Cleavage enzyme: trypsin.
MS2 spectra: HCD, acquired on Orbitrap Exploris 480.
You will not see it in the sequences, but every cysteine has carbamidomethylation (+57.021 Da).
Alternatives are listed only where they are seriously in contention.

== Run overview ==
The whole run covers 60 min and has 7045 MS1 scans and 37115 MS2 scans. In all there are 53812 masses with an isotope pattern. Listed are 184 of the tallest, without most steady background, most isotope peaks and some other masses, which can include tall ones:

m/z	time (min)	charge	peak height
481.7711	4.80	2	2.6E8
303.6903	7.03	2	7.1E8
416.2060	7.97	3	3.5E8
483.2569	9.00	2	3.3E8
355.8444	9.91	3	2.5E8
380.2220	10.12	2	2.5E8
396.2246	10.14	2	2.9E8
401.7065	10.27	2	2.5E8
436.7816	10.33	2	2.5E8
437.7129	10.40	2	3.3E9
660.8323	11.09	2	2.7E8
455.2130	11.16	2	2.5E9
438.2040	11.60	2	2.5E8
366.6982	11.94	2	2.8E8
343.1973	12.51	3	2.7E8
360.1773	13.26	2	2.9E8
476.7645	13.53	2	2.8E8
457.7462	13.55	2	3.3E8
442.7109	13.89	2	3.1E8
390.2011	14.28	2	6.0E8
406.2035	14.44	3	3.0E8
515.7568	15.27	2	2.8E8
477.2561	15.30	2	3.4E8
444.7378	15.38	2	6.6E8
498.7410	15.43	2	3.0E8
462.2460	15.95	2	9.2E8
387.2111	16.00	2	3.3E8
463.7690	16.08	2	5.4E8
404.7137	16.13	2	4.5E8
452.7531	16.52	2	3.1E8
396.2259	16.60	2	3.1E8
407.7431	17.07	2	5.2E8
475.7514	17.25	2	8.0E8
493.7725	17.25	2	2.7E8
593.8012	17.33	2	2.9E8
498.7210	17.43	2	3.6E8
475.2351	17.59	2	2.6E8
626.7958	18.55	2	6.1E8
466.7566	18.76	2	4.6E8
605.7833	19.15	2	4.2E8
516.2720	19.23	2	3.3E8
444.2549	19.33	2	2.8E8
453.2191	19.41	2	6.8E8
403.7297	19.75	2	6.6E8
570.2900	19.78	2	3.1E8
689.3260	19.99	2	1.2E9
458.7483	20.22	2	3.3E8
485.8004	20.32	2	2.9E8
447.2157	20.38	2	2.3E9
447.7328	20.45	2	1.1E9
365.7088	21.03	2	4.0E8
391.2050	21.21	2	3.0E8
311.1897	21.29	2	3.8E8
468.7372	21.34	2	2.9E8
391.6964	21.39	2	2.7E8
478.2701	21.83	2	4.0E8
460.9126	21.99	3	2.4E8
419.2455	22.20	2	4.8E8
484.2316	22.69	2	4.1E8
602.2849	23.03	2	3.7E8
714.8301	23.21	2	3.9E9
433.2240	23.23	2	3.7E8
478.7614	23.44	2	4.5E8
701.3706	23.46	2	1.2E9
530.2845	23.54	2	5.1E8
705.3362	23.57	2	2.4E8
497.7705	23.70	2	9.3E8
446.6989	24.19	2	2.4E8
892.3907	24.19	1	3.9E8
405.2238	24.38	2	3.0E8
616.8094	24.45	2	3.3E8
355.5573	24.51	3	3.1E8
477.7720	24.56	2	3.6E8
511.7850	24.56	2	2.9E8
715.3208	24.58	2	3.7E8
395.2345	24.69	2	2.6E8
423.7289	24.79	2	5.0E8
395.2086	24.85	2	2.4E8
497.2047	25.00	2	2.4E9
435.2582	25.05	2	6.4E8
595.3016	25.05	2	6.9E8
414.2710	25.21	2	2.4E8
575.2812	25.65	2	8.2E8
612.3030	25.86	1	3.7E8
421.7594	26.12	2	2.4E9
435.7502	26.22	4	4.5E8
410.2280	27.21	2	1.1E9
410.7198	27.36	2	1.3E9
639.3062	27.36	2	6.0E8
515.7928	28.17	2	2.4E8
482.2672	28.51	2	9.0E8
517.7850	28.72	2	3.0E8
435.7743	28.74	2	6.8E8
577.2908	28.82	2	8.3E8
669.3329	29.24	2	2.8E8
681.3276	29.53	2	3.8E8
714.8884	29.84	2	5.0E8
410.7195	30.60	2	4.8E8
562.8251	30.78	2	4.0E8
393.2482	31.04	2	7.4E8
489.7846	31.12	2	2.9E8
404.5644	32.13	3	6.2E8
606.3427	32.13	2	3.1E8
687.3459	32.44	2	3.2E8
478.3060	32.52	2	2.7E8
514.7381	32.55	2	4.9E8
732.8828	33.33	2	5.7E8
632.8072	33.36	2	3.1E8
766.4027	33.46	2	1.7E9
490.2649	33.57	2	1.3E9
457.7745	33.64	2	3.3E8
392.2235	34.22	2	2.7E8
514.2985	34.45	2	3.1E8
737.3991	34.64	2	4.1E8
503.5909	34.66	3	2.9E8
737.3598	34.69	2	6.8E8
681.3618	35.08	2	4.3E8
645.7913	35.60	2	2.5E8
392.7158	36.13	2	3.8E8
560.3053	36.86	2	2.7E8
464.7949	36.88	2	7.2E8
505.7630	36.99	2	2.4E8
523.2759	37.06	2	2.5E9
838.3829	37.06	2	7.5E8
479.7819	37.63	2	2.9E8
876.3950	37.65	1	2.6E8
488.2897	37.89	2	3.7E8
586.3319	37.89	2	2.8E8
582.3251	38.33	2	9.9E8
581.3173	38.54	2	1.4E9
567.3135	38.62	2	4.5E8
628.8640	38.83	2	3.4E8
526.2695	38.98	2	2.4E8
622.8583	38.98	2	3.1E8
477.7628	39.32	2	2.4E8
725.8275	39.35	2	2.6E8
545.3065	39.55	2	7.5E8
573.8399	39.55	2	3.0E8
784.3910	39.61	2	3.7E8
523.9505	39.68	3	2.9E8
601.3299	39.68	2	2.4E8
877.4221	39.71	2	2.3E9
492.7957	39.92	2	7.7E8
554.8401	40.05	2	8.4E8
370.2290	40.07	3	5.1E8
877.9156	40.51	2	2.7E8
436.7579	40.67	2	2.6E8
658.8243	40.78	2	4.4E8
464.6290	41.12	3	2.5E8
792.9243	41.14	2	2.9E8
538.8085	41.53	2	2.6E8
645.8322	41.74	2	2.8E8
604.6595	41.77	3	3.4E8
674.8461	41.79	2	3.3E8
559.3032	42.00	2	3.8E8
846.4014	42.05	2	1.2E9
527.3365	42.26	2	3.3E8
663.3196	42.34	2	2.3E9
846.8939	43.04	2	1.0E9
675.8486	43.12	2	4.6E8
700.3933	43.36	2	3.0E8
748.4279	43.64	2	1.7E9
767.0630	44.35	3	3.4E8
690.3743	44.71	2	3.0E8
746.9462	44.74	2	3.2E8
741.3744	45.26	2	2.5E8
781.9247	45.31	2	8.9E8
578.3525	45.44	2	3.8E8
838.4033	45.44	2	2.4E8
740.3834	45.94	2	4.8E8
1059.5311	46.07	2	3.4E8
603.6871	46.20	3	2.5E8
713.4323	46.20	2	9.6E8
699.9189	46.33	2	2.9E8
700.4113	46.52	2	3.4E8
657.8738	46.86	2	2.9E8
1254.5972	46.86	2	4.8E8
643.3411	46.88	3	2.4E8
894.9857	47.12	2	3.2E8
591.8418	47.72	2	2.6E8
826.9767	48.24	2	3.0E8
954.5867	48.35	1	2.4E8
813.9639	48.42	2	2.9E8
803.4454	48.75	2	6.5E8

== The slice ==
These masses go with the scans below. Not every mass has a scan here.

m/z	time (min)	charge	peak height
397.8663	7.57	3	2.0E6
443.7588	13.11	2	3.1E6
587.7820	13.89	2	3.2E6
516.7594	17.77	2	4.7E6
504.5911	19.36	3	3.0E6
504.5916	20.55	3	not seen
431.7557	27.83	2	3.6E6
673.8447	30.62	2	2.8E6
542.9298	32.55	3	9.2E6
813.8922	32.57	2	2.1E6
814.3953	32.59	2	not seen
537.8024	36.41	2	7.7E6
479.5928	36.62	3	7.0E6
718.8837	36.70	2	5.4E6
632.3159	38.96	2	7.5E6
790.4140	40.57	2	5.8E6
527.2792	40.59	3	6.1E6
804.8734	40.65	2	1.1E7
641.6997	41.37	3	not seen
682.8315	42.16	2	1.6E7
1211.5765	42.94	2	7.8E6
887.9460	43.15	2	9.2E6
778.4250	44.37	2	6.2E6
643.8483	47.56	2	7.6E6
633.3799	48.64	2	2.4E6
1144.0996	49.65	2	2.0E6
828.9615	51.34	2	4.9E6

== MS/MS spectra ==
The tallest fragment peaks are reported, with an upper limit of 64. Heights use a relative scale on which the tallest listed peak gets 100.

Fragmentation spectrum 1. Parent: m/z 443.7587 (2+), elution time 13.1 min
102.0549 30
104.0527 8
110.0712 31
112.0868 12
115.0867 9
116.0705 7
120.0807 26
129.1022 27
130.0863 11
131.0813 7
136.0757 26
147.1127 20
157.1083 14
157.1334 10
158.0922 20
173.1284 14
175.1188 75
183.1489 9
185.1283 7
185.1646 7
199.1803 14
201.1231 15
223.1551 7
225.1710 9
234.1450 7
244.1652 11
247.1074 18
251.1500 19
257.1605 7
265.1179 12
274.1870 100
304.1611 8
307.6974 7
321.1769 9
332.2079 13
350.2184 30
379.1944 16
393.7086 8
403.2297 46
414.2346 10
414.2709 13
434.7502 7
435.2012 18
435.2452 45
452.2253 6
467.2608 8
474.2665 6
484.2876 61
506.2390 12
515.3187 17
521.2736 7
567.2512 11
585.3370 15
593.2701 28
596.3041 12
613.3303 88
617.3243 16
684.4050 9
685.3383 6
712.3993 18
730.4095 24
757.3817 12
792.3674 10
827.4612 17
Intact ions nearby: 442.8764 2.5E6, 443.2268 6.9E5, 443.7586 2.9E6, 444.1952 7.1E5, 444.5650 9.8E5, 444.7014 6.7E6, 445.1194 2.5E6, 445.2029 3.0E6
Ranking:
  RIVDEVR [almost certain, 99%]
Assigned peaks:
102.0549	imm E
112.0868	imm R-NH3
157.1083	y1-H2O+
158.0922	y1-NH3+
175.1188	y1+
257.1605	y2-NH3+
274.1870	y2+
403.2297	y3+
434.7502	prec-H2O++
435.2452	prec-NH3++
467.2608	b4-NH3+
484.2876	b4+
585.3370	a5+
596.3041	b5-NH3+
613.3303	b5+
617.3243	y5+
684.4050	a6+
712.3993	b6+
730.4095	y6+

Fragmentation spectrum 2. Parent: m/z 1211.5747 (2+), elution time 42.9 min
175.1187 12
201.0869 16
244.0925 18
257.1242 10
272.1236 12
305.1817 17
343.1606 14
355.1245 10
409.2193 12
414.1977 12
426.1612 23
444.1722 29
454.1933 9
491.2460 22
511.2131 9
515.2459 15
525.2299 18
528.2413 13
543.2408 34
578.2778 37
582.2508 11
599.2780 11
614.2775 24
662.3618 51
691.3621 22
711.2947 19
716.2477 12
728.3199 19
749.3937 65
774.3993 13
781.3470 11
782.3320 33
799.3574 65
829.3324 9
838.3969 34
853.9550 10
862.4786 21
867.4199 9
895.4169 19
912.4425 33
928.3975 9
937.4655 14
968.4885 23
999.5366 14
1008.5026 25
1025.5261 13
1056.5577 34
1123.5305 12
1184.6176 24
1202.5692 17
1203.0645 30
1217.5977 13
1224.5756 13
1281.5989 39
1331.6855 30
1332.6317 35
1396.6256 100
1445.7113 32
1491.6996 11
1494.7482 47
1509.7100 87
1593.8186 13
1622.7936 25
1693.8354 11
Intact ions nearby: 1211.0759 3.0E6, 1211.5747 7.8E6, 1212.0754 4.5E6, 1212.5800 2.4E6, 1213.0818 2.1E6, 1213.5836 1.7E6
Ranking:
  NEQDGGDLVYFQGHISPGVYAR [almost certain, 99%]
Assigned peaks:
175.1187	y1+
244.0925	b2+
343.1606	GGDL internal
355.1245	b3-NH3+
409.2193	y3+
662.3618	y6+
716.2477	b7+
749.3937	y7+
829.3324	b8+
853.9550	y15++
862.4786	y8+
928.3975	b9+
968.4885	y18++
999.5366	y9+
1056.5577	y10+
1184.6176	y11+
1202.5692	prec-H2O++
1203.0645	prec-NH3++
1331.6855	y12+
1494.7482	y13+
1593.8186	y14+
Probable co-eluting peptide: AEAGDVANAILDGTDAVM[Oxidation]LSGESAK/2 at m/z 1211.08, with b2+ 201.0869, b3+ 272.1236, y3+ 305.1817, b5+ 444.1722, y5+ 491.2460, b6+ 543.2408, y6+ 578.2778, b7+ 614.2775, y7+ 691.3621, b8+ 728.3199, b9+ 799.3574, y8+ 838.3969, b10+ 912.4425, y9+ 937.4655, y10+ 1008.5026, b11+ 1025.5261, y11+ 1123.5305, y12+ 1224.5756, y13+ 1281.5989, y14+ 1396.6256, y15+ 1509.7100, y16+ 1622.7936, y17+ 1693.8354

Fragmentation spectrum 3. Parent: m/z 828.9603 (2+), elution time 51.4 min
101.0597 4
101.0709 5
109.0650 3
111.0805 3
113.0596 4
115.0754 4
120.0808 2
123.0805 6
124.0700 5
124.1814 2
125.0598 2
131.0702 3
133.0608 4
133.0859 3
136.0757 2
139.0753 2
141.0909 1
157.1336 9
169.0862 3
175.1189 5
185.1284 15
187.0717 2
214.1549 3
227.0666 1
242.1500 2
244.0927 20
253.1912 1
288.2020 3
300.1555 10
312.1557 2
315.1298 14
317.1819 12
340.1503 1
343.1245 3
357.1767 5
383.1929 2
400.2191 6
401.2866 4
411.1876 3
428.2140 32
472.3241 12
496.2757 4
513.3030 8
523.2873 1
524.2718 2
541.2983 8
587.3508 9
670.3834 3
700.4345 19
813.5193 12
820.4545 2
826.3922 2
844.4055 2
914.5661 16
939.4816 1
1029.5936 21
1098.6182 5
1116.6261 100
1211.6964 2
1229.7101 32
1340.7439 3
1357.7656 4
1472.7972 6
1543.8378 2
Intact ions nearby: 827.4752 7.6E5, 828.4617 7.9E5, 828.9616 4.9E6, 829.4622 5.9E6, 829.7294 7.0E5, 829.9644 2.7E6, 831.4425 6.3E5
Ranking:
  IADQISDTILDALLR [almost certain, 99%]
Assigned peaks:
101.0709	imm Q
157.1336	a2+
175.1189	y1+
185.1284	b2+
187.0717	AD internal
214.1549	QI-CO internal
242.1500	QI internal
244.0927	DQ internal
288.2020	y2+
300.1555	b3+
315.1298	ADQ internal
357.1767	DQI internal
400.2191	a4+
401.2866	y3+
411.1876	b4-NH3+
428.2140	b4+
472.3241	y4+
513.3030	a5+
523.2873	b5-H2O+
524.2718	b5-NH3+
541.2983	b5+
587.3508	y5+
670.3834	y12-H2O++
700.4345	y6+
813.5193	y7+
820.4545	prec-NH3++
826.3922	b8-H2O+
844.4055	b8+
914.5661	y8+
939.4816	b9-H2O+
1029.5936	y9+
1098.6182	y10-H2O+
1116.6261	y10+
1211.6964	y11-H2O+
1229.7101	y11+
1340.7439	y12-NH3+
1357.7656	y12+
1472.7972	y13+
1543.8378	y14+

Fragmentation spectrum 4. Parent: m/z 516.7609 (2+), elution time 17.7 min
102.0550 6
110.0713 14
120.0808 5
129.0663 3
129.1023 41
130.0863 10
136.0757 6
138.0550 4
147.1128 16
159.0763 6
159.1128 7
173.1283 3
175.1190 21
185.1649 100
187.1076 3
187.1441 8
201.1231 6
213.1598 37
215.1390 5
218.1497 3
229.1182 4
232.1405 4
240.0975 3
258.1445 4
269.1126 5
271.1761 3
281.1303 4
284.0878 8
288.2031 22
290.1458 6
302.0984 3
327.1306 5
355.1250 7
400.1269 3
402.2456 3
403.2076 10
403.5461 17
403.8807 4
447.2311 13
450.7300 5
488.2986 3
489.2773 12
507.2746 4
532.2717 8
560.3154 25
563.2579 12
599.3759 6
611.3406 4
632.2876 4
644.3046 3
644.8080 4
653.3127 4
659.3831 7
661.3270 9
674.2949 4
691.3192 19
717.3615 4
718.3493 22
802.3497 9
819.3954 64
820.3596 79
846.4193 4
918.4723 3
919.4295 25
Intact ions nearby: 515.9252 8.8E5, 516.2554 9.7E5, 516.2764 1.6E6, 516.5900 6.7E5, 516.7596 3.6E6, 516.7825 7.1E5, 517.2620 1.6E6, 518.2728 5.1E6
Ranking:
  IVEQCLDR [almost certain, 99%]
Assigned peaks:
102.0550	imm E
175.1190	y1+
185.1649	a2+
201.1231	VE-CO internal
213.1598	b2+
229.1182	VE internal
290.1458	y2+
563.2579	y4+
674.2949	y5-NH3+
691.3192	y5+
802.3497	y6-H2O+
820.3596	y6+
919.4295	y7+

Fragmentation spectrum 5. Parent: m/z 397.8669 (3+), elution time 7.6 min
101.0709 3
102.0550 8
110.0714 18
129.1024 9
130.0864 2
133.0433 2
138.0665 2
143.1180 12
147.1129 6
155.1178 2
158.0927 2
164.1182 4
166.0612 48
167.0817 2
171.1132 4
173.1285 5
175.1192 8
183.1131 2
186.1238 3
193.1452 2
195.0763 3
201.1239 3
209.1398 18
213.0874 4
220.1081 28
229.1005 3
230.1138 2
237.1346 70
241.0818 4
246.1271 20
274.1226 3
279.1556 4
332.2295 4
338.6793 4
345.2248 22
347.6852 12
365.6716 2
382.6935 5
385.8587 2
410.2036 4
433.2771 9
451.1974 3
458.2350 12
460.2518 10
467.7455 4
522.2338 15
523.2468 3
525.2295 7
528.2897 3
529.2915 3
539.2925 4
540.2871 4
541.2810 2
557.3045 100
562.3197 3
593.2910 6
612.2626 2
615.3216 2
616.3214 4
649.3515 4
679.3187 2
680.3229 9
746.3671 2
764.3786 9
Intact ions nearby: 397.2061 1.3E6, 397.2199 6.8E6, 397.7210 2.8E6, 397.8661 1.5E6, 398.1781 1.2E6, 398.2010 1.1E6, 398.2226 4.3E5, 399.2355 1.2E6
Ranking:
  QEGLDSETGKK [highly likely, 90%]
Assigned peaks:
101.0709	a1+
102.0550	imm E
129.1024	y1-H2O+
130.0864	y1-NH3+
147.1129	y1+
230.1138	a2+
241.0818	b2-NH3+
332.2295	y3+
382.6935	y7++
410.2036	b4-H2O+
433.2771	y4+
467.7455	y9++
523.2468	b10++
525.2295	b5-H2O+
562.3197	y5+
612.2626	b6-H2O+
649.3515	y6+
746.3671	y7-H2O+
764.3786	y7+

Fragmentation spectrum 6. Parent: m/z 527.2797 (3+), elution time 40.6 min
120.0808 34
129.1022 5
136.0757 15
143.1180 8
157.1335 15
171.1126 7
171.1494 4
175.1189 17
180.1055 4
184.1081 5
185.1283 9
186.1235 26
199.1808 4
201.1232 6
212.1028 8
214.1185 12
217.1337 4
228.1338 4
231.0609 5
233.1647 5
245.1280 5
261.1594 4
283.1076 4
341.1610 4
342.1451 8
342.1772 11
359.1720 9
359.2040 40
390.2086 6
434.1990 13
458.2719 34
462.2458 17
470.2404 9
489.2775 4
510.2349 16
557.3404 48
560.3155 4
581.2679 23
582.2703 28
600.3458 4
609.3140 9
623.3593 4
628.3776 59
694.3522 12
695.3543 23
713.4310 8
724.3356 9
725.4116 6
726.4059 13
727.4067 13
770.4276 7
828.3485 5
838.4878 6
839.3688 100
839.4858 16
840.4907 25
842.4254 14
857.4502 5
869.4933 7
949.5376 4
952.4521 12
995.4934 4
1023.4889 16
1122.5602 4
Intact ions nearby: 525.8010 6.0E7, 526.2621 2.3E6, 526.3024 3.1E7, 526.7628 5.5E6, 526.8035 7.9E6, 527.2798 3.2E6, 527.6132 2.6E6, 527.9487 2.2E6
Ranking:
  RAYAFDDIAVVPSR [almost certain, 99%]
Assigned peaks:
120.0808	imm F
136.0757	imm Y
143.1180	AV-CO internal
157.1335	IA-CO internal
171.1126	AV internal
175.1189	y1+
180.1055	y3++
185.1283	IA internal
231.0609	DD internal
342.1772	y3-NH3+
359.2040	y3+
458.2719	y4+
462.2458	b4+
557.3404	y5+
609.3140	b5+
628.3776	y6+
694.3522	b13-H2O++
724.3356	b6+
839.3688	b7+
952.4521	b8+
995.4934	a9+
1023.4889	b9+
1122.5602	b10+

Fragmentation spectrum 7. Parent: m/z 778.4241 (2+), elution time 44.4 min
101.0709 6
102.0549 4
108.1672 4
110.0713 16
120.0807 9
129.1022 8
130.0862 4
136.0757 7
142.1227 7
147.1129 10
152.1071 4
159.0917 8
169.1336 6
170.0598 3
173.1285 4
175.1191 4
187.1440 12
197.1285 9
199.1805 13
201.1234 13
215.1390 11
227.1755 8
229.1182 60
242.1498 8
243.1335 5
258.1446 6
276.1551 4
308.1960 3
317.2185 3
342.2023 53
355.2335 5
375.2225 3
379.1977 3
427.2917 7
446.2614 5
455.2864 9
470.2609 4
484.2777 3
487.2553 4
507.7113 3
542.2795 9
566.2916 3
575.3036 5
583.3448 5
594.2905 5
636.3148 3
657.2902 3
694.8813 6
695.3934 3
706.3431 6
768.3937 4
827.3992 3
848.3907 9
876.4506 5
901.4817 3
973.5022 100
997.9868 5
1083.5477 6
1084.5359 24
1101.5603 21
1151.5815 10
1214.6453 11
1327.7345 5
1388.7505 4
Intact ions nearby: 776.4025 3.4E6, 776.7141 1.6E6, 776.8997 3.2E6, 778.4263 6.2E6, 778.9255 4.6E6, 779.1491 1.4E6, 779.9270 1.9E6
Ranking:
  VELIQPVAMEEGLK [almost certain, 99%]
Assigned peaks:
101.0709	imm Q
102.0549	imm E
129.1022	y1-H2O+
130.0862	y1-NH3+
147.1129	y1+
169.1336	PV-CO internal
197.1285	PV internal
199.1805	LI-CO internal
201.1234	a2+
215.1390	EL-CO internal
227.1755	LI internal
229.1182	b2+
242.1498	IQ internal
243.1335	EL internal
317.2185	y3+
342.2023	b3+
355.2335	LIQ internal
427.2917	a4+
446.2614	y4+
455.2864	b4+
484.2777	ELIQ internal
487.2553	y9++
542.2795	y10-H2O++
575.3036	y5+
583.3448	b5+
657.2902	PVAMEE internal
706.3431	y6+
876.4506	y8+
973.5022	y9+
1083.5477	y10-H2O+
1084.5359	y10-NH3+
1101.5603	y10+
1214.6453	y11+
1327.7345	y12+

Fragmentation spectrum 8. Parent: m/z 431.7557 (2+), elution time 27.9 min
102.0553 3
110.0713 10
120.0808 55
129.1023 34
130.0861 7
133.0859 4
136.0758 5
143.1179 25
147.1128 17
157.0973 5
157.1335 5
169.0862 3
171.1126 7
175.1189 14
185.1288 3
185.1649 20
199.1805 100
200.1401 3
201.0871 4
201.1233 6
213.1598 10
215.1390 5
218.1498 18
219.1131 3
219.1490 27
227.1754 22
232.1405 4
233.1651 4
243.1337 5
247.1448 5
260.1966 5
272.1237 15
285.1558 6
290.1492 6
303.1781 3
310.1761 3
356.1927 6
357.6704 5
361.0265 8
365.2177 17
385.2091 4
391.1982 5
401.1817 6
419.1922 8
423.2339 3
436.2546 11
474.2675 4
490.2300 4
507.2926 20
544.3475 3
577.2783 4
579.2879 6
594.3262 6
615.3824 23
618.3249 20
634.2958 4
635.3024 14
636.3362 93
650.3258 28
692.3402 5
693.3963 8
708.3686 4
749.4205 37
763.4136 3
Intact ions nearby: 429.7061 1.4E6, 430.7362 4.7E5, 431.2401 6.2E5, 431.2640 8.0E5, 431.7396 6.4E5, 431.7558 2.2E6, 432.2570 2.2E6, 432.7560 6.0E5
Ranking:
  IIEAAFAK [almost certain, 99%]
Assigned peaks:
102.0553	imm E
120.0808	imm F
129.1023	y1-H2O+
130.0861	y1-NH3+
147.1128	y1+
199.1805	a2+
200.1401	y2-H2O+
201.0871	EA internal
201.1233	y2-NH3+
215.1390	IE-CO internal
218.1498	y2+
219.1131	AF internal
227.1754	b2+
243.1337	IE internal
272.1237	EAA internal
290.1492	AAF internal
365.2177	y3+
385.2091	IEAA internal
419.1922	EAAF internal
436.2546	y4+
507.2926	y5+
618.3249	y6-H2O+
636.3362	y6+
749.4205	y7+

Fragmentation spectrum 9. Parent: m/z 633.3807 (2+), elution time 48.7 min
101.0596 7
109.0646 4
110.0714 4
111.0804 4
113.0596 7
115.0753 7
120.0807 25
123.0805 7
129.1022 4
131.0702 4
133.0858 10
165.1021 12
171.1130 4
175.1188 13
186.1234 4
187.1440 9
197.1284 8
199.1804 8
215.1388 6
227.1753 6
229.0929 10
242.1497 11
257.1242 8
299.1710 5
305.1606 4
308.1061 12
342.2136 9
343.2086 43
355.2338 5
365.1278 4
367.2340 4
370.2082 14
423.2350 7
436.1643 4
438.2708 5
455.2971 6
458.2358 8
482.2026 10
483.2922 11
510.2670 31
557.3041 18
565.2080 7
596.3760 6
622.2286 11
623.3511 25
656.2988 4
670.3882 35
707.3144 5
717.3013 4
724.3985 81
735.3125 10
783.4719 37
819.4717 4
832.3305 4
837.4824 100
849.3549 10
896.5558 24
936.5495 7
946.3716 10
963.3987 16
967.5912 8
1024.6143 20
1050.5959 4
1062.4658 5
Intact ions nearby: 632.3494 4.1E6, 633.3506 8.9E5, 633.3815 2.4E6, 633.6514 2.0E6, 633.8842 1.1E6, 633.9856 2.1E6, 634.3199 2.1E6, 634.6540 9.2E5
Ranking:
  GALGALLLVDPAR [almost certain, 99%]
Assigned peaks:
175.1188	y1+
242.1497	b3+
299.1710	b4+
342.2136	a5+
343.2086	y3+
355.2338	LGAL internal
370.2082	b5+
455.2971	a6+
458.2358	y4+
483.2922	b6+
557.3041	y5+
596.3760	b7+
670.3882	y6+
783.4719	y7+
896.5558	y8+
967.5912	y9+
1024.6143	y10+
Probable co-eluting peptide: FCGAEGLNNVITLSTFR/3 at m/z 633.65, with b2+ 308.1061, b3+ 365.1278, y3+ 423.2350, b4+ 436.1643, y4+ 510.2670, b5+ 565.2080, b6+ 622.2286, y5+ 623.3511, y6+ 724.3985, b7+ 735.3125, y7+ 837.4824, b8+ 849.3549, y8+ 936.5495, b9+ 963.3987, y9+ 1050.5959, b10+ 1062.4658

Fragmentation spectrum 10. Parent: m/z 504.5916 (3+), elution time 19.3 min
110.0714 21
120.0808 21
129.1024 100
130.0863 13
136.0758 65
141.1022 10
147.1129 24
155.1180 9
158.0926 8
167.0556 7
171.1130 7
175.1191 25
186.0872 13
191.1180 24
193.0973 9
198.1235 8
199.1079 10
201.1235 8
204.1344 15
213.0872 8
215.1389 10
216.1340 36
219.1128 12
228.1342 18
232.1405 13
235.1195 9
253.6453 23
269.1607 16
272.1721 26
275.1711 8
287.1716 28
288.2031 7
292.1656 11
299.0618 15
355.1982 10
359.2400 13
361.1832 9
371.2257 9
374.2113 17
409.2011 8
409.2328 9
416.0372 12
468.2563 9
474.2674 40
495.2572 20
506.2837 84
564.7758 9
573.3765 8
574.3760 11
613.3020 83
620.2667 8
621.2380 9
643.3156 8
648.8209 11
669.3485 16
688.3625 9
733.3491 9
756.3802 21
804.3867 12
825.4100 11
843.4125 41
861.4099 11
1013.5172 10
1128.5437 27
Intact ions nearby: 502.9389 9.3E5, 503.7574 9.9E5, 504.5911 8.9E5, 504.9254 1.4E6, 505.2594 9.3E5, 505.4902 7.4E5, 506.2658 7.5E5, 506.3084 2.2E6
Ranking:
  SKAPN[Deamidated]GLSSYPHPR [almost certain, 98%]
Assigned peaks:
110.0714	imm H
136.0758	imm Y
158.0926	y1-NH3+
171.1130	GL internal
175.1191	y1+
198.1235	b2-H2O+
199.1079	b2-NH3+
201.1235	LS internal
213.0872	PN[Deamidated] internal
216.1340	b2+
235.1195	PH internal
253.6453	y4++
269.1607	b3-H2O+
272.1721	y2+
287.1716	b3+
409.2011	y11+++
409.2328	y3+
506.2837	y4+
564.7758	y10++
613.3020	y11++
648.8209	y12++
756.3802	prec++
825.4100	b9-H2O+
1013.5172	y9+
1128.5437	y10+

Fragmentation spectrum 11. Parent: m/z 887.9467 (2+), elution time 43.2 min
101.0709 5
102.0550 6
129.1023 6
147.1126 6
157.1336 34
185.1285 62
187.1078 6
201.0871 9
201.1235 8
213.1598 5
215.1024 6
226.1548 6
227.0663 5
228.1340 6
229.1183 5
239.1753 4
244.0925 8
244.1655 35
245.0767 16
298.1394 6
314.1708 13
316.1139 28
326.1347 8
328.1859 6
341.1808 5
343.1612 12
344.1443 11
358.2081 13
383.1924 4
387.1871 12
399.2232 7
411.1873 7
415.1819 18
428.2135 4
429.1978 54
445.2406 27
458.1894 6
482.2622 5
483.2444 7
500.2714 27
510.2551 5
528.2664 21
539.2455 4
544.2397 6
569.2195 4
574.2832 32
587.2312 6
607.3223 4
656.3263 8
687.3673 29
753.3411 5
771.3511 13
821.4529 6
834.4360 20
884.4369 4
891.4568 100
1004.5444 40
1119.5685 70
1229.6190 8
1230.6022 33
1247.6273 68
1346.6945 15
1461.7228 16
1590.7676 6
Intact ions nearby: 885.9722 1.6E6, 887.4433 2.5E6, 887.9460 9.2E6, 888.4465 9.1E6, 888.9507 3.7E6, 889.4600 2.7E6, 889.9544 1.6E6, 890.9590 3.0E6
Ranking:
  LAEDVQDLGFIESNPK [almost certain, 99%]
Assigned peaks:
101.0709	imm Q
102.0550	imm E
129.1023	y1-H2O+
147.1126	y1+
157.1336	a2+
185.1285	b2+
187.1078	DV-CO internal
201.0871	AE internal
201.1235	DL-CO internal
215.1024	DV internal
226.1548	y2-H2O+
227.0663	ED-H2O internal
228.1340	VQ internal
229.1183	DL internal
244.0925	QD internal
244.1655	y2+
245.0767	ED internal
314.1708	b3+
316.1139	AED internal
326.1347	EDV-H2O internal
341.1808	y3-NH3+
343.1612	DVQ internal
344.1443	EDV internal
358.2081	y3+
411.1873	b4-H2O+
415.1819	AEDV internal
428.2135	y4-NH3+
429.1978	b4+
445.2406	y4+
458.1894	DVQD internal
500.2714	a5+
510.2551	b5-H2O+
528.2664	b5+
574.2832	y5+
656.3263	b6+
687.3673	y6+
753.3411	b7-H2O+
771.3511	b7+
834.4360	y7+
884.4369	b8+
891.4568	y8+
1004.5444	y9+
1119.5685	y10+
1229.6190	y11-H2O+
1230.6022	y11-NH3+
1247.6273	y11+
1346.6945	y12+
1461.7228	y13+
1590.7676	y14+

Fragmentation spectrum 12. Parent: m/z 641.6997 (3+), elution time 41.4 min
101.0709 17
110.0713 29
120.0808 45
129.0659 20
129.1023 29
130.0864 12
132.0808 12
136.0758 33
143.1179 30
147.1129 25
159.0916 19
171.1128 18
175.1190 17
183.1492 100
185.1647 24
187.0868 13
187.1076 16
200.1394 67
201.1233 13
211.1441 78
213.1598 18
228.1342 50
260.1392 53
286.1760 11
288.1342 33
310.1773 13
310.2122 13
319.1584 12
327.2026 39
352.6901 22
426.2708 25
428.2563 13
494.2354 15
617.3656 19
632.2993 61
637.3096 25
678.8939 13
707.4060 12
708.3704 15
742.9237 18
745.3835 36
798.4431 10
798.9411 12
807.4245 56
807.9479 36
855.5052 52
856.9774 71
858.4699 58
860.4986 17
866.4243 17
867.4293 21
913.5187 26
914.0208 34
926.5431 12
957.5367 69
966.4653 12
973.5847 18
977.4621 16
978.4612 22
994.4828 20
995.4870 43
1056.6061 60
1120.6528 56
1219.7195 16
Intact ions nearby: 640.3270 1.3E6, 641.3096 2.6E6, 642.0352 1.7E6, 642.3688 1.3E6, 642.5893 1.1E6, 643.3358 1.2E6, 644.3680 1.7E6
Ranking:
  PLVEAGHVFLSRPPLYK [almost certain, 99%]
Assigned peaks:
110.0713	imm H
120.0808	imm F
129.1023	y1-H2O+
130.0864	y1-NH3+
136.0758	imm Y
147.1129	y1+
183.1492	a2+
211.1441	b2+
310.1773	y2+
310.2122	b3+
352.6901	b7++
617.3656	y5+
678.8939	y11++
707.4060	y12++
742.9237	y13++
798.9411	b15-NH3++
856.9774	y15++
860.4986	y7+
913.5187	y16++
914.0208	y16++ isotope
973.5847	y8+
1120.6528	y9+
1219.7195	y10+

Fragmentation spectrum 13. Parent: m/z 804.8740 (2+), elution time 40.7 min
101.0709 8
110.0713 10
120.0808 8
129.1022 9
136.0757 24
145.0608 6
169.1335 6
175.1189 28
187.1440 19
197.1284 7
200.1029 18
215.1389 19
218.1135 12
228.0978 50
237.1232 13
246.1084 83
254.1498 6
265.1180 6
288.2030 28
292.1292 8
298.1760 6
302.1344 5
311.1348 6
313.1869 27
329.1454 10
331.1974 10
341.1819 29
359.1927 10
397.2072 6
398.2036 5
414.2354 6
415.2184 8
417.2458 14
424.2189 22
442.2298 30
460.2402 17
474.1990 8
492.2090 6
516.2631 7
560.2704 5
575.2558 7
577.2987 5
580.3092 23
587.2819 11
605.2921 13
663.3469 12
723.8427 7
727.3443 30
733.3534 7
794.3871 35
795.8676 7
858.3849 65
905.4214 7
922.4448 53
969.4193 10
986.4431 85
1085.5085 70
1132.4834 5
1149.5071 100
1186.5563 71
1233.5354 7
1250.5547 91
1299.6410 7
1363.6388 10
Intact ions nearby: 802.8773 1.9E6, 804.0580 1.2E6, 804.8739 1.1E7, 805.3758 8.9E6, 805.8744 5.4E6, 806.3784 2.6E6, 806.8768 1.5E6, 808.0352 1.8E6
Ranking:
  SGTLTYQMM[Oxidation]YELR [almost certain, 98%]
Assigned peaks:
101.0709	imm Q
136.0757	imm Y
145.0608	b2+
175.1189	y1+
187.1440	TL-CO internal
197.1284	TL-H2O internal
215.1389	TL internal
218.1135	a3+
228.0978	b3-H2O+
237.1232	TY-CO internal
246.1084	b3+
265.1180	TY internal
288.2030	y2+
292.1292	YQ internal
331.1974	a4+
341.1819	b4-H2O+
359.1927	b4+
417.2458	y3+
442.2298	b5-H2O+
460.2402	b5+
575.2558	y8++
580.3092	y4+
605.2921	b6-H2O+
663.3469	y5-CH4SO+
723.8427	y11-H2O++
727.3443	y5+
733.3534	b7-H2O+
794.3871	y6-CH4SO+
795.8676	prec-H2O++
858.3849	y6+
922.4448	y7-CH4SO+
969.4193	y7-NH3+
986.4431	y7+
1085.5085	y8-CH4SO+
1132.4834	y8-NH3+
1149.5071	y8+
1186.5563	y9-CH4SO+
1233.5354	y9-NH3+
1250.5547	y9+
1299.6410	y10-CH4SO+
1363.6388	y10+

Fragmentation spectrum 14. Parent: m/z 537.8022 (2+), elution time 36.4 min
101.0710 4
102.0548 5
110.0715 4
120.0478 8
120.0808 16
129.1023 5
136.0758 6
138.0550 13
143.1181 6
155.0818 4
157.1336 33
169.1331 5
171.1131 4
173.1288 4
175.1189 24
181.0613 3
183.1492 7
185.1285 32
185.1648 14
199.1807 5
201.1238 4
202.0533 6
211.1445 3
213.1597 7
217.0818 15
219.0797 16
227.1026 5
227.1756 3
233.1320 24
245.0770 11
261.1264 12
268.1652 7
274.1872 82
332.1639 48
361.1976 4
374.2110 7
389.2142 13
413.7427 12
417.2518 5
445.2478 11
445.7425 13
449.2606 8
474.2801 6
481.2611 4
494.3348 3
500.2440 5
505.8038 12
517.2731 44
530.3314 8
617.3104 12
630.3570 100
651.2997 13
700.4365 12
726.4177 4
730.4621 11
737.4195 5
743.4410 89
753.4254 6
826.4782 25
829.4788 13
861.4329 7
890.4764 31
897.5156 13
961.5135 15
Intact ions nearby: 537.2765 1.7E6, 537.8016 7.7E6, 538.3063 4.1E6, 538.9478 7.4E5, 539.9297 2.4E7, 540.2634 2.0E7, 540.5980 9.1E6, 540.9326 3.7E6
Ranking:
  LAM[Oxidation]ILQDVR [almost certain, 99%]
Assigned peaks:
101.0710	imm Q
157.1336	a2+
175.1189	y1+
185.1285	b2+
199.1807	IL-CO internal
219.0797	AM[Oxidation] internal
227.1756	IL internal
233.1320	M[Oxidation]I-CO internal
261.1264	M[Oxidation]I internal
268.1652	b3-CH4SO+
274.1872	y2+
332.1639	b3+
374.2110	M[Oxidation]IL internal
389.2142	y3+
413.7427	y7-CH4SO++
417.2518	a4+
445.2478	b4+
445.7425	y7++
449.2606	y8-CH4SO++
481.2611	y8++
494.3348	b5-CH4SO+
500.2440	y4-NH3+
505.8038	prec-CH4SO++
517.2731	y4+
630.3570	y5+
726.4177	y6-NH3+
737.4195	b7-CH4SO+
743.4410	y6+
826.4782	y7-CH4SO+
890.4764	y7+
897.5156	y8-CH4SO+
961.5135	y8+

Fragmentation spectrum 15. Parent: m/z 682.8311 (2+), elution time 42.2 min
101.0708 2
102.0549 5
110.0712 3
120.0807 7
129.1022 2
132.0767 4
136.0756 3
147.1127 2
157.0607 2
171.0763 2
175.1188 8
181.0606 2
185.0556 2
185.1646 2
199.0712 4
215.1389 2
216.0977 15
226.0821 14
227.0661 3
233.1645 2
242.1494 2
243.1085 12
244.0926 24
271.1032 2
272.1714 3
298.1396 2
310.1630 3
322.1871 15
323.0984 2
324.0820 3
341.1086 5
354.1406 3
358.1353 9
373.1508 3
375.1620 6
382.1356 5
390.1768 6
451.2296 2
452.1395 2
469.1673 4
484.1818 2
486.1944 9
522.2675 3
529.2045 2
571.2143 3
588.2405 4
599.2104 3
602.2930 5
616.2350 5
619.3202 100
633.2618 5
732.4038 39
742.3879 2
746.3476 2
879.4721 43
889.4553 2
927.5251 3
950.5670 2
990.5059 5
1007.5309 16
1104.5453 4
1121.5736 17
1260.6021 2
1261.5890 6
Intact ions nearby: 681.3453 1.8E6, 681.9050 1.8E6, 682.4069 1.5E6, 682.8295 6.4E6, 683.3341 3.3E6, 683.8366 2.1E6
Ranking:
  NENQFLPAEFR [almost certain, 99%]
Assigned peaks:
101.0708	imm Q
102.0549	imm E
120.0807	imm F
175.1188	y1+
216.0977	a2+
226.0821	b2-H2O+
227.0661	b2-NH3+
243.1085	NQ internal
244.0926	b2+
298.1396	PAE internal
310.1630	y5++
322.1871	y2+
341.1086	b3-NH3+
358.1353	b3+
390.1768	NQF internal
451.2296	y3+
469.1673	b4-NH3+
486.1944	b4+
522.2675	y4+
602.2930	y5-NH3+
616.2350	b5-NH3+
619.3202	y5+
633.2618	b5+
732.4038	y6+
746.3476	b6+
879.4721	y7+
990.5059	y8-NH3+
1007.5309	y8+
1104.5453	y9-NH3+
1121.5736	y9+

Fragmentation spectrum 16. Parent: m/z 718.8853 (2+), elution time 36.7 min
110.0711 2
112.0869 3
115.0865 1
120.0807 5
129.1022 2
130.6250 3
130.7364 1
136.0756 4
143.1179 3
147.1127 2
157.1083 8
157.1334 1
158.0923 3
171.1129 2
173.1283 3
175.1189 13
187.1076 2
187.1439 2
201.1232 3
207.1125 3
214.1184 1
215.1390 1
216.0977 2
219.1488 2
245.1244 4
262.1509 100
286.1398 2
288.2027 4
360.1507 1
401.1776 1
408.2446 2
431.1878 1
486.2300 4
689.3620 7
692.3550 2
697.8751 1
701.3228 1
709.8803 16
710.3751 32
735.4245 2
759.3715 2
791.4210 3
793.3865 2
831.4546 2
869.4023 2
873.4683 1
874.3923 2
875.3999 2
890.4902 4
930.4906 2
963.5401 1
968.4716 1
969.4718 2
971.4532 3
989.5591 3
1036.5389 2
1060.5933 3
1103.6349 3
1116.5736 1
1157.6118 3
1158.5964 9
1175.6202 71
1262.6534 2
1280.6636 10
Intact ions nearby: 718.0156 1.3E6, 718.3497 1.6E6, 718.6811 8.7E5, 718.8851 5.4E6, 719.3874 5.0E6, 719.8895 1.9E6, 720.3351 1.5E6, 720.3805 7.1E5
Ranking:
  RPFYQVVVADSR [almost certain, 99%]
Assigned peaks:
112.0869	imm R-NH3
120.0807	imm F
136.0756	imm Y
143.1179	VA-CO internal
157.1083	y1-H2O+
158.0923	y1-NH3+
171.1129	VA internal
175.1189	y1+
245.1244	y2-NH3+
262.1509	y2+
286.1398	VAD internal
360.1507	y3-NH3+
431.1878	y4-NH3+
692.3550	b5+
709.8803	prec-H2O++
710.3751	prec-NH3++
791.4210	b6+
890.4902	b7+
989.5591	b8+
1036.5389	y9+
1060.5933	b9+
1157.6118	b10-H2O+
1158.5964	b10-NH3+
1175.6202	b10+
1262.6534	b11+
1280.6636	y11+

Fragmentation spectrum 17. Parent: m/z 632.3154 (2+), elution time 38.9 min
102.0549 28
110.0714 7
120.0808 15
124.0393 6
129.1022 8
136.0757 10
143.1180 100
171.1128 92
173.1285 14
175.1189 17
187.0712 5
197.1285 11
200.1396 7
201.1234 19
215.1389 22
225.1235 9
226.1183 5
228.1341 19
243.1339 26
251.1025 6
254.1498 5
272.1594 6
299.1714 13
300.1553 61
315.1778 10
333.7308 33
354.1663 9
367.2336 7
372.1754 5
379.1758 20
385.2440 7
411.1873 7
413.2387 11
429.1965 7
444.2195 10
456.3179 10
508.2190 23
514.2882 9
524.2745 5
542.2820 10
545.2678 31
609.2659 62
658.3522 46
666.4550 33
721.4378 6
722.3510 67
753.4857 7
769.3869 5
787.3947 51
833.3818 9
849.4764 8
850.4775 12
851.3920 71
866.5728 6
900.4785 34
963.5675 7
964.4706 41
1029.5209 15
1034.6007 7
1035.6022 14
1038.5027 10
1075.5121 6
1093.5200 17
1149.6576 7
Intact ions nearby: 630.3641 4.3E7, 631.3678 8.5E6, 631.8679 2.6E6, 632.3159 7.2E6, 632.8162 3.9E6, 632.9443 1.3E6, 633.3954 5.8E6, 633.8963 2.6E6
Ranking:
  GLELELTEGM[Oxidation]R [almost certain, 99%]
Assigned peaks:
102.0549	imm E
143.1180	a2+
171.1128	b2+
175.1189	y1+
187.0712	EG internal
197.1285	LT-H2O internal
215.1389	LT internal
225.1235	LE-H2O internal
243.1339	LE internal
272.1594	a3+
300.1553	b3+
315.1778	y3-CH4SO+
354.1663	ELE-H2O internal
372.1754	ELE internal
379.1758	y3+
385.2440	a4+
413.2387	b4+
444.2195	y4-CH4SO+
508.2190	y4+
514.2882	a5+
524.2745	b5-H2O+
542.2820	b5+
545.2678	y5-CH4SO+
609.2659	y5+
658.3522	y6-CH4SO+
722.3510	y6+
787.3947	y7-CH4SO+
833.3818	y7-H2O+
851.3920	y7+
900.4785	y8-CH4SO+
964.4706	y8+
1029.5209	y9-CH4SO+
1075.5121	y9-H2O+
1093.5200	y9+

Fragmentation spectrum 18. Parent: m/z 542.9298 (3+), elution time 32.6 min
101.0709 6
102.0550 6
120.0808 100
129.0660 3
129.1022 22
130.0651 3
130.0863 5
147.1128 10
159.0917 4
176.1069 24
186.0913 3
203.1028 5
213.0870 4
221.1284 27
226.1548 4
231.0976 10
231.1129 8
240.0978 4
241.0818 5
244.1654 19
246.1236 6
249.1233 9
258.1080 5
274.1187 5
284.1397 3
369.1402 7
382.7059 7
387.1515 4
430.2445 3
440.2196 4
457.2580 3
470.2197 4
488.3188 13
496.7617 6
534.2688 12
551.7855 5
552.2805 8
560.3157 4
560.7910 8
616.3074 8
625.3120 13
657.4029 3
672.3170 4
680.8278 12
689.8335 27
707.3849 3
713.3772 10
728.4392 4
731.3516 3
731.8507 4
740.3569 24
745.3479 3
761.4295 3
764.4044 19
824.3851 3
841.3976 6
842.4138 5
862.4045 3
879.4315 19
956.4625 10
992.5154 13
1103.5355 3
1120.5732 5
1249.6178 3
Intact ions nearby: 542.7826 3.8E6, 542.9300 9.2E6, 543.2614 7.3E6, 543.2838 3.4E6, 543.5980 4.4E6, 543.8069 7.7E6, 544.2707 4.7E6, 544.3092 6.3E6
Ranking:
  FTEEQLDGFRQEK [almost certain, 99%]
Assigned peaks:
101.0709	imm Q
102.0550	imm E
120.0808	imm F
129.1022	y1-H2O+
130.0863	y1-NH3+
147.1128	y1+
203.1028	TE-CO internal
213.0870	TE-H2O internal
221.1284	a2+
231.0976	TE internal
231.1129	b2-H2O+
240.0978	EQ-H2O internal
249.1233	b2+
258.1080	EQ internal
369.1402	EEQ-H2O internal
382.7059	y6++
387.1515	EEQ internal
440.2196	y7++
496.7617	y8++
551.7855	y9-H2O++
552.2805	y9-NH3++
560.3157	y4+
560.7910	y9++
616.3074	y10-H2O++
625.3120	y10++
680.8278	y11-H2O++
689.8335	y11++
707.3849	y5+
731.3516	y12-H2O++
731.8507	y12-NH3++
740.3569	y12++
764.4044	y6+
862.4045	y7-NH3+
879.4315	y7+
992.5154	y8+
1120.5732	y9+
1249.6178	y10+

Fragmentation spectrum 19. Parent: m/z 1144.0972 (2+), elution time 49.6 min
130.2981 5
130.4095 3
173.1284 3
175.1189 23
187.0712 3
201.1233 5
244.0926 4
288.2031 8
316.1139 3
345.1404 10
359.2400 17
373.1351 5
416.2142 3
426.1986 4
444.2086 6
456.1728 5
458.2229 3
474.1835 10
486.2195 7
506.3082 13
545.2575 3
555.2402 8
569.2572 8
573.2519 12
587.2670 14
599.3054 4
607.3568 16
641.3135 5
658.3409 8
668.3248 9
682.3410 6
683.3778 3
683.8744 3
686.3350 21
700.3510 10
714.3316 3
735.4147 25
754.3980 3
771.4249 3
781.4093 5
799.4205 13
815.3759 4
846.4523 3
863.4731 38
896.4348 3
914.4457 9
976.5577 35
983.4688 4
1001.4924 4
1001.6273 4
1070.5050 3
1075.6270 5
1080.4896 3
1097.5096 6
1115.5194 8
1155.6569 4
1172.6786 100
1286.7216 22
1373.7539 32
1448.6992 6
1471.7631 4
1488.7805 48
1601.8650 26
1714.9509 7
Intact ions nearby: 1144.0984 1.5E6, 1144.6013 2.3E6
Ranking:
  VTGGEELLDSNPVLQQTFAIR [almost certain, 99%]
Assigned peaks:
173.1284	a2+
175.1189	y1+
187.0712	GE internal
201.1233	b2+
244.0926	GGE internal
288.2031	y2+
316.1139	GEE internal
345.1404	TGGE internal
359.2400	y3+
373.1351	GGEE internal
416.2142	a5+
426.1986	b5-H2O+
444.2086	b5+
506.3082	y4+
545.2575	a6+
555.2402	b6-H2O+
573.2519	b6+
607.3568	y5+
658.3409	a7+
668.3248	b7-H2O+
686.3350	b7+
735.4147	y6+
771.4249	a8+
781.4093	b8-H2O+
799.4205	b8+
846.4523	y7-NH3+
863.4731	y7+
896.4348	b9-H2O+
914.4457	b9+
976.5577	y8+
983.4688	b10-H2O+
1075.6270	y9+
1097.5096	b11-H2O+
1115.5194	b11+
1155.6569	y10-NH3+
1172.6786	y10+
1286.7216	y11+
1373.7539	y12+
1471.7631	y13-NH3+
1488.7805	y13+
1601.8650	y14+
1714.9509	y15+

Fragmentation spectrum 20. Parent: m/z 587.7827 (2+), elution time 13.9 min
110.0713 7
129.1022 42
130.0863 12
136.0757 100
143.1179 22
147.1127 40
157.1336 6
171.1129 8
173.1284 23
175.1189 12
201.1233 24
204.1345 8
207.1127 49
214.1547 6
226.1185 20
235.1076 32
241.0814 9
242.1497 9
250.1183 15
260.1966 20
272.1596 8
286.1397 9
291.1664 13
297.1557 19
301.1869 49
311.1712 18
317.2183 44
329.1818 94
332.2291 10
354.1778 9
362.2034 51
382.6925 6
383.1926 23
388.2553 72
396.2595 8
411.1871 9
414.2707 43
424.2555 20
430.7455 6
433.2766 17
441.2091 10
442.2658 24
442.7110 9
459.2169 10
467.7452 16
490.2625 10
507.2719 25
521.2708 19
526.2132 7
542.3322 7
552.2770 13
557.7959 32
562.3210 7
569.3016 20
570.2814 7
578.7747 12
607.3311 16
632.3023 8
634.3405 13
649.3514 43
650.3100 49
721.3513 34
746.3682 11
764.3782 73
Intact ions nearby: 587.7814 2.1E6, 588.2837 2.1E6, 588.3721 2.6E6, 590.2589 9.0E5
Relative to scan 5, this peptide measures about 17.03 Da lighter. The peaks in common include that scan's y1+, y3+, y4+, y5+, y6+, y7+, y7++ and y9++.
Ranking:
  [Gln->pyro-Glu]-QEGLDSETGKK [almost certain, 99%]
Assigned peaks:
129.1022	y1-H2O+
130.0863	y1-NH3+
147.1127	y1+
241.0814	b2+
332.2291	y3+
382.6925	y7++
383.1926	a4+
411.1871	b4+
433.2766	y4+
467.7452	y9++
526.2132	b5+
562.3210	y5+
578.7747	prec-H2O++
649.3514	y6+
746.3682	y7-H2O+
764.3782	y7+

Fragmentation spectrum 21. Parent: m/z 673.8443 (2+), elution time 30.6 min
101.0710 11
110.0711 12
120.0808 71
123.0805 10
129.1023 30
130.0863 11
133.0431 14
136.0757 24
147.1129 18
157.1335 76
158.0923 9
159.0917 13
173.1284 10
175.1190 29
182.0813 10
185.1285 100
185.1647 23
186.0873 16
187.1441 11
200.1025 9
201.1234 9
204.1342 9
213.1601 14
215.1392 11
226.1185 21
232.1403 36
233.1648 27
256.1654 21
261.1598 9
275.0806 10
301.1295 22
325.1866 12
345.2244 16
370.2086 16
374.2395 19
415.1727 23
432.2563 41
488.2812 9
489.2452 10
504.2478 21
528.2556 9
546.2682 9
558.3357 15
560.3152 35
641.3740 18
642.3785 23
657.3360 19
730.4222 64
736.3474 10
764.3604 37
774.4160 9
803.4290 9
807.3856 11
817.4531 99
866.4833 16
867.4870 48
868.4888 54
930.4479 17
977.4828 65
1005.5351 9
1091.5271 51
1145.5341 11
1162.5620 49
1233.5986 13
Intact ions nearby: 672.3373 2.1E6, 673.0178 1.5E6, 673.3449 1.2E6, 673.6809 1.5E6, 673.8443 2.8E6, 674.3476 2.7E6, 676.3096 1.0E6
Ranking:
  LAANCSGLQSLGR [almost certain, 99%]
Assigned peaks:
101.0710	imm Q
133.0431	imm C(cam)
157.1335	a2+
158.0923	y1-NH3+
173.1284	SL-CO internal
175.1190	y1+
185.1285	b2+
186.0873	AN internal
201.1234	SL internal
232.1403	y2+
256.1654	b3+
275.0806	NC internal
345.2244	y3+
370.2086	b4+
432.2563	y4+
489.2452	y9++
546.2682	y10++
560.3152	y5+
730.4222	y7+
817.4531	y8+
977.4828	y9+
1091.5271	y10+
1145.5341	y11-NH3+
1162.5620	y11+
1233.5986	y12+

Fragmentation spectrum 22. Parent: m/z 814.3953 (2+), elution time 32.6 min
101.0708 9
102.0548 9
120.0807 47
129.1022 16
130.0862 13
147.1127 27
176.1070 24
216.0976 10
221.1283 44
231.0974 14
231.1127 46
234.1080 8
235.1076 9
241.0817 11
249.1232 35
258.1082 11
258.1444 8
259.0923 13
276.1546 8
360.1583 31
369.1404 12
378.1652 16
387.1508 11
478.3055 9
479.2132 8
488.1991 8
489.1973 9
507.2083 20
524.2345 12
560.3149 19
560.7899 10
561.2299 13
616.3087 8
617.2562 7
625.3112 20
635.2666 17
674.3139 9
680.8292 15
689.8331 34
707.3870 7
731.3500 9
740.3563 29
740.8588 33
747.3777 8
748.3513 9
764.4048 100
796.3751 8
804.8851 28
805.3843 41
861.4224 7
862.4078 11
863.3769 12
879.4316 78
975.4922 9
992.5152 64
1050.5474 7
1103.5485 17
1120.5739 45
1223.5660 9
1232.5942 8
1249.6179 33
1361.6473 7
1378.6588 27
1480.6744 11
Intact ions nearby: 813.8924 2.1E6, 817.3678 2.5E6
Ranking:
  FTEEQLDGFRQEK isolated at M+1 [almost certain, 99%]
Assigned peaks:
101.0708	imm Q
102.0548	imm E
120.0807	imm F
129.1022	y1-H2O+
130.0862	y1-NH3+
147.1127	y1+
221.1283	a2+
231.0974	TE internal
231.1127	b2-H2O+
241.0817	EE-H2O internal
249.1232	b2+
258.1082	EQ internal
258.1444	y2-H2O+
259.0923	EE internal
276.1546	y2+
360.1583	b3-H2O+
369.1404	EEQ-H2O internal
378.1652	b3+
387.1508	EEQ internal
479.2132	a4+
488.1991	TEEQ internal
489.1973	b4-H2O+
507.2083	b4+
560.3149	y4+
560.7899	y9++
616.3087	y10-H2O++
617.2562	b5-H2O+
625.3112	y10++
635.2666	b5+
680.8292	y11-H2O++
689.8331	y11++
707.3870	y5+
731.3500	y12-H2O++
740.3563	y12++
740.8588	y12++ isotope
747.3777	y6-NH3+
748.3513	b6+
764.4048	y6+
804.8851	prec-H2O++
805.3843	prec-NH3++
861.4224	y7-H2O+
862.4078	y7-NH3+
863.3769	b7+
879.4316	y7+
975.4922	y8-NH3+
992.5152	y8+
1103.5485	y9-NH3+
1120.5739	y9+
1223.5660	b10+
1232.5942	y10-NH3+
1249.6179	y10+
1378.6588	y11+
1480.6744	b12+

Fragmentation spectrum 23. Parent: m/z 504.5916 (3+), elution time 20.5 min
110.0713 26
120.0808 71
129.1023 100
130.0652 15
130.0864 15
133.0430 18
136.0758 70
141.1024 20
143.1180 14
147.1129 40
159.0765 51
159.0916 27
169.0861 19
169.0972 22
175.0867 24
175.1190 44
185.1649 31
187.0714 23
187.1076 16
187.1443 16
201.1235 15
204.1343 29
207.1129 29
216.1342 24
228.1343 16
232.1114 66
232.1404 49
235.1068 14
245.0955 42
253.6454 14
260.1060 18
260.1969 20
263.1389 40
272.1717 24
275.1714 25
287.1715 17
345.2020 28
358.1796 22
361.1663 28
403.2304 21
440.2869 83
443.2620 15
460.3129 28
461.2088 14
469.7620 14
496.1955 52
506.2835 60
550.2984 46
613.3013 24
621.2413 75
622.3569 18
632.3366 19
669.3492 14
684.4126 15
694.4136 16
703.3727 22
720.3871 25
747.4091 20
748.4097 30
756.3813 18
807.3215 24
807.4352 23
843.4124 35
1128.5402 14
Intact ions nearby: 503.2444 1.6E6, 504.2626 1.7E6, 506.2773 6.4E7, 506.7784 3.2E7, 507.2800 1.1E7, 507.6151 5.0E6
The same precursor as scan 10. Recurring here: scan 10's b2+, b3+, y1+, y2+, y4+, y4++, y10+ and y11++.
Ranking:
  SKAPN[Deamidated]GLSSYPHPR [highly likely, 95%]
Assigned peaks:
110.0713	imm H
136.0758	imm Y
175.1190	y1+
216.1342	b2+
253.6454	y4++
272.1717	y2+
287.1715	b3+
506.2835	y4+
613.3013	y11++
756.3813	b8+
843.4124	b9+
1128.5402	y10+

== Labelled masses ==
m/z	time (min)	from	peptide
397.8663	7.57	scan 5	QEGLDSETGKK
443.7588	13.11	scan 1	RIVDEVR
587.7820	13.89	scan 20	[Gln->pyro-Glu]-QEGLDSETGKK
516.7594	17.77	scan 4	IVEQCLDR
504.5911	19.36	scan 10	SKAPN[Deamidated]GLSSYPHPR
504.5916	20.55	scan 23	SKAPN[Deamidated]GLSSYPHPR
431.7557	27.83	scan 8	IIEAAFAK
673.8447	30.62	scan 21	LAANCSGLQSLGR
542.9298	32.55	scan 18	FTEEQLDGFRQEK
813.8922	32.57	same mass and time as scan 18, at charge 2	FTEEQLDGFRQEK
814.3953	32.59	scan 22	FTEEQLDGFRQEK isolated at M+1
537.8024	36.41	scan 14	LAM[Oxidation]ILQDVR
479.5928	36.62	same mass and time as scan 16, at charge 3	RPFYQVVVADSR
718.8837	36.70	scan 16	RPFYQVVVADSR
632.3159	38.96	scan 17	GLELELTEGM[Oxidation]R
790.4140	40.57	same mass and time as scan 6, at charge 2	RAYAFDDIAVVPSR
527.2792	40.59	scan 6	RAYAFDDIAVVPSR
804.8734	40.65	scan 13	SGTLTYQMM[Oxidation]YELR
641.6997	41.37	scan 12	PLVEAGHVFLSRPPLYK
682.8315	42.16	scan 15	NENQFLPAEFR
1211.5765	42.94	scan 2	NEQDGGDLVYFQGHISPGVYAR
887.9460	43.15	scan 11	LAEDVQDLGFIESNPK
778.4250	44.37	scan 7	VELIQPVAMEEGLK
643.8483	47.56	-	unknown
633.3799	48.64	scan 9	GALGALLLVDPAR
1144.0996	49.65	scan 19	VTGGEELLDSNPVLQQTFAIR
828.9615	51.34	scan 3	IADQISDTILDALLR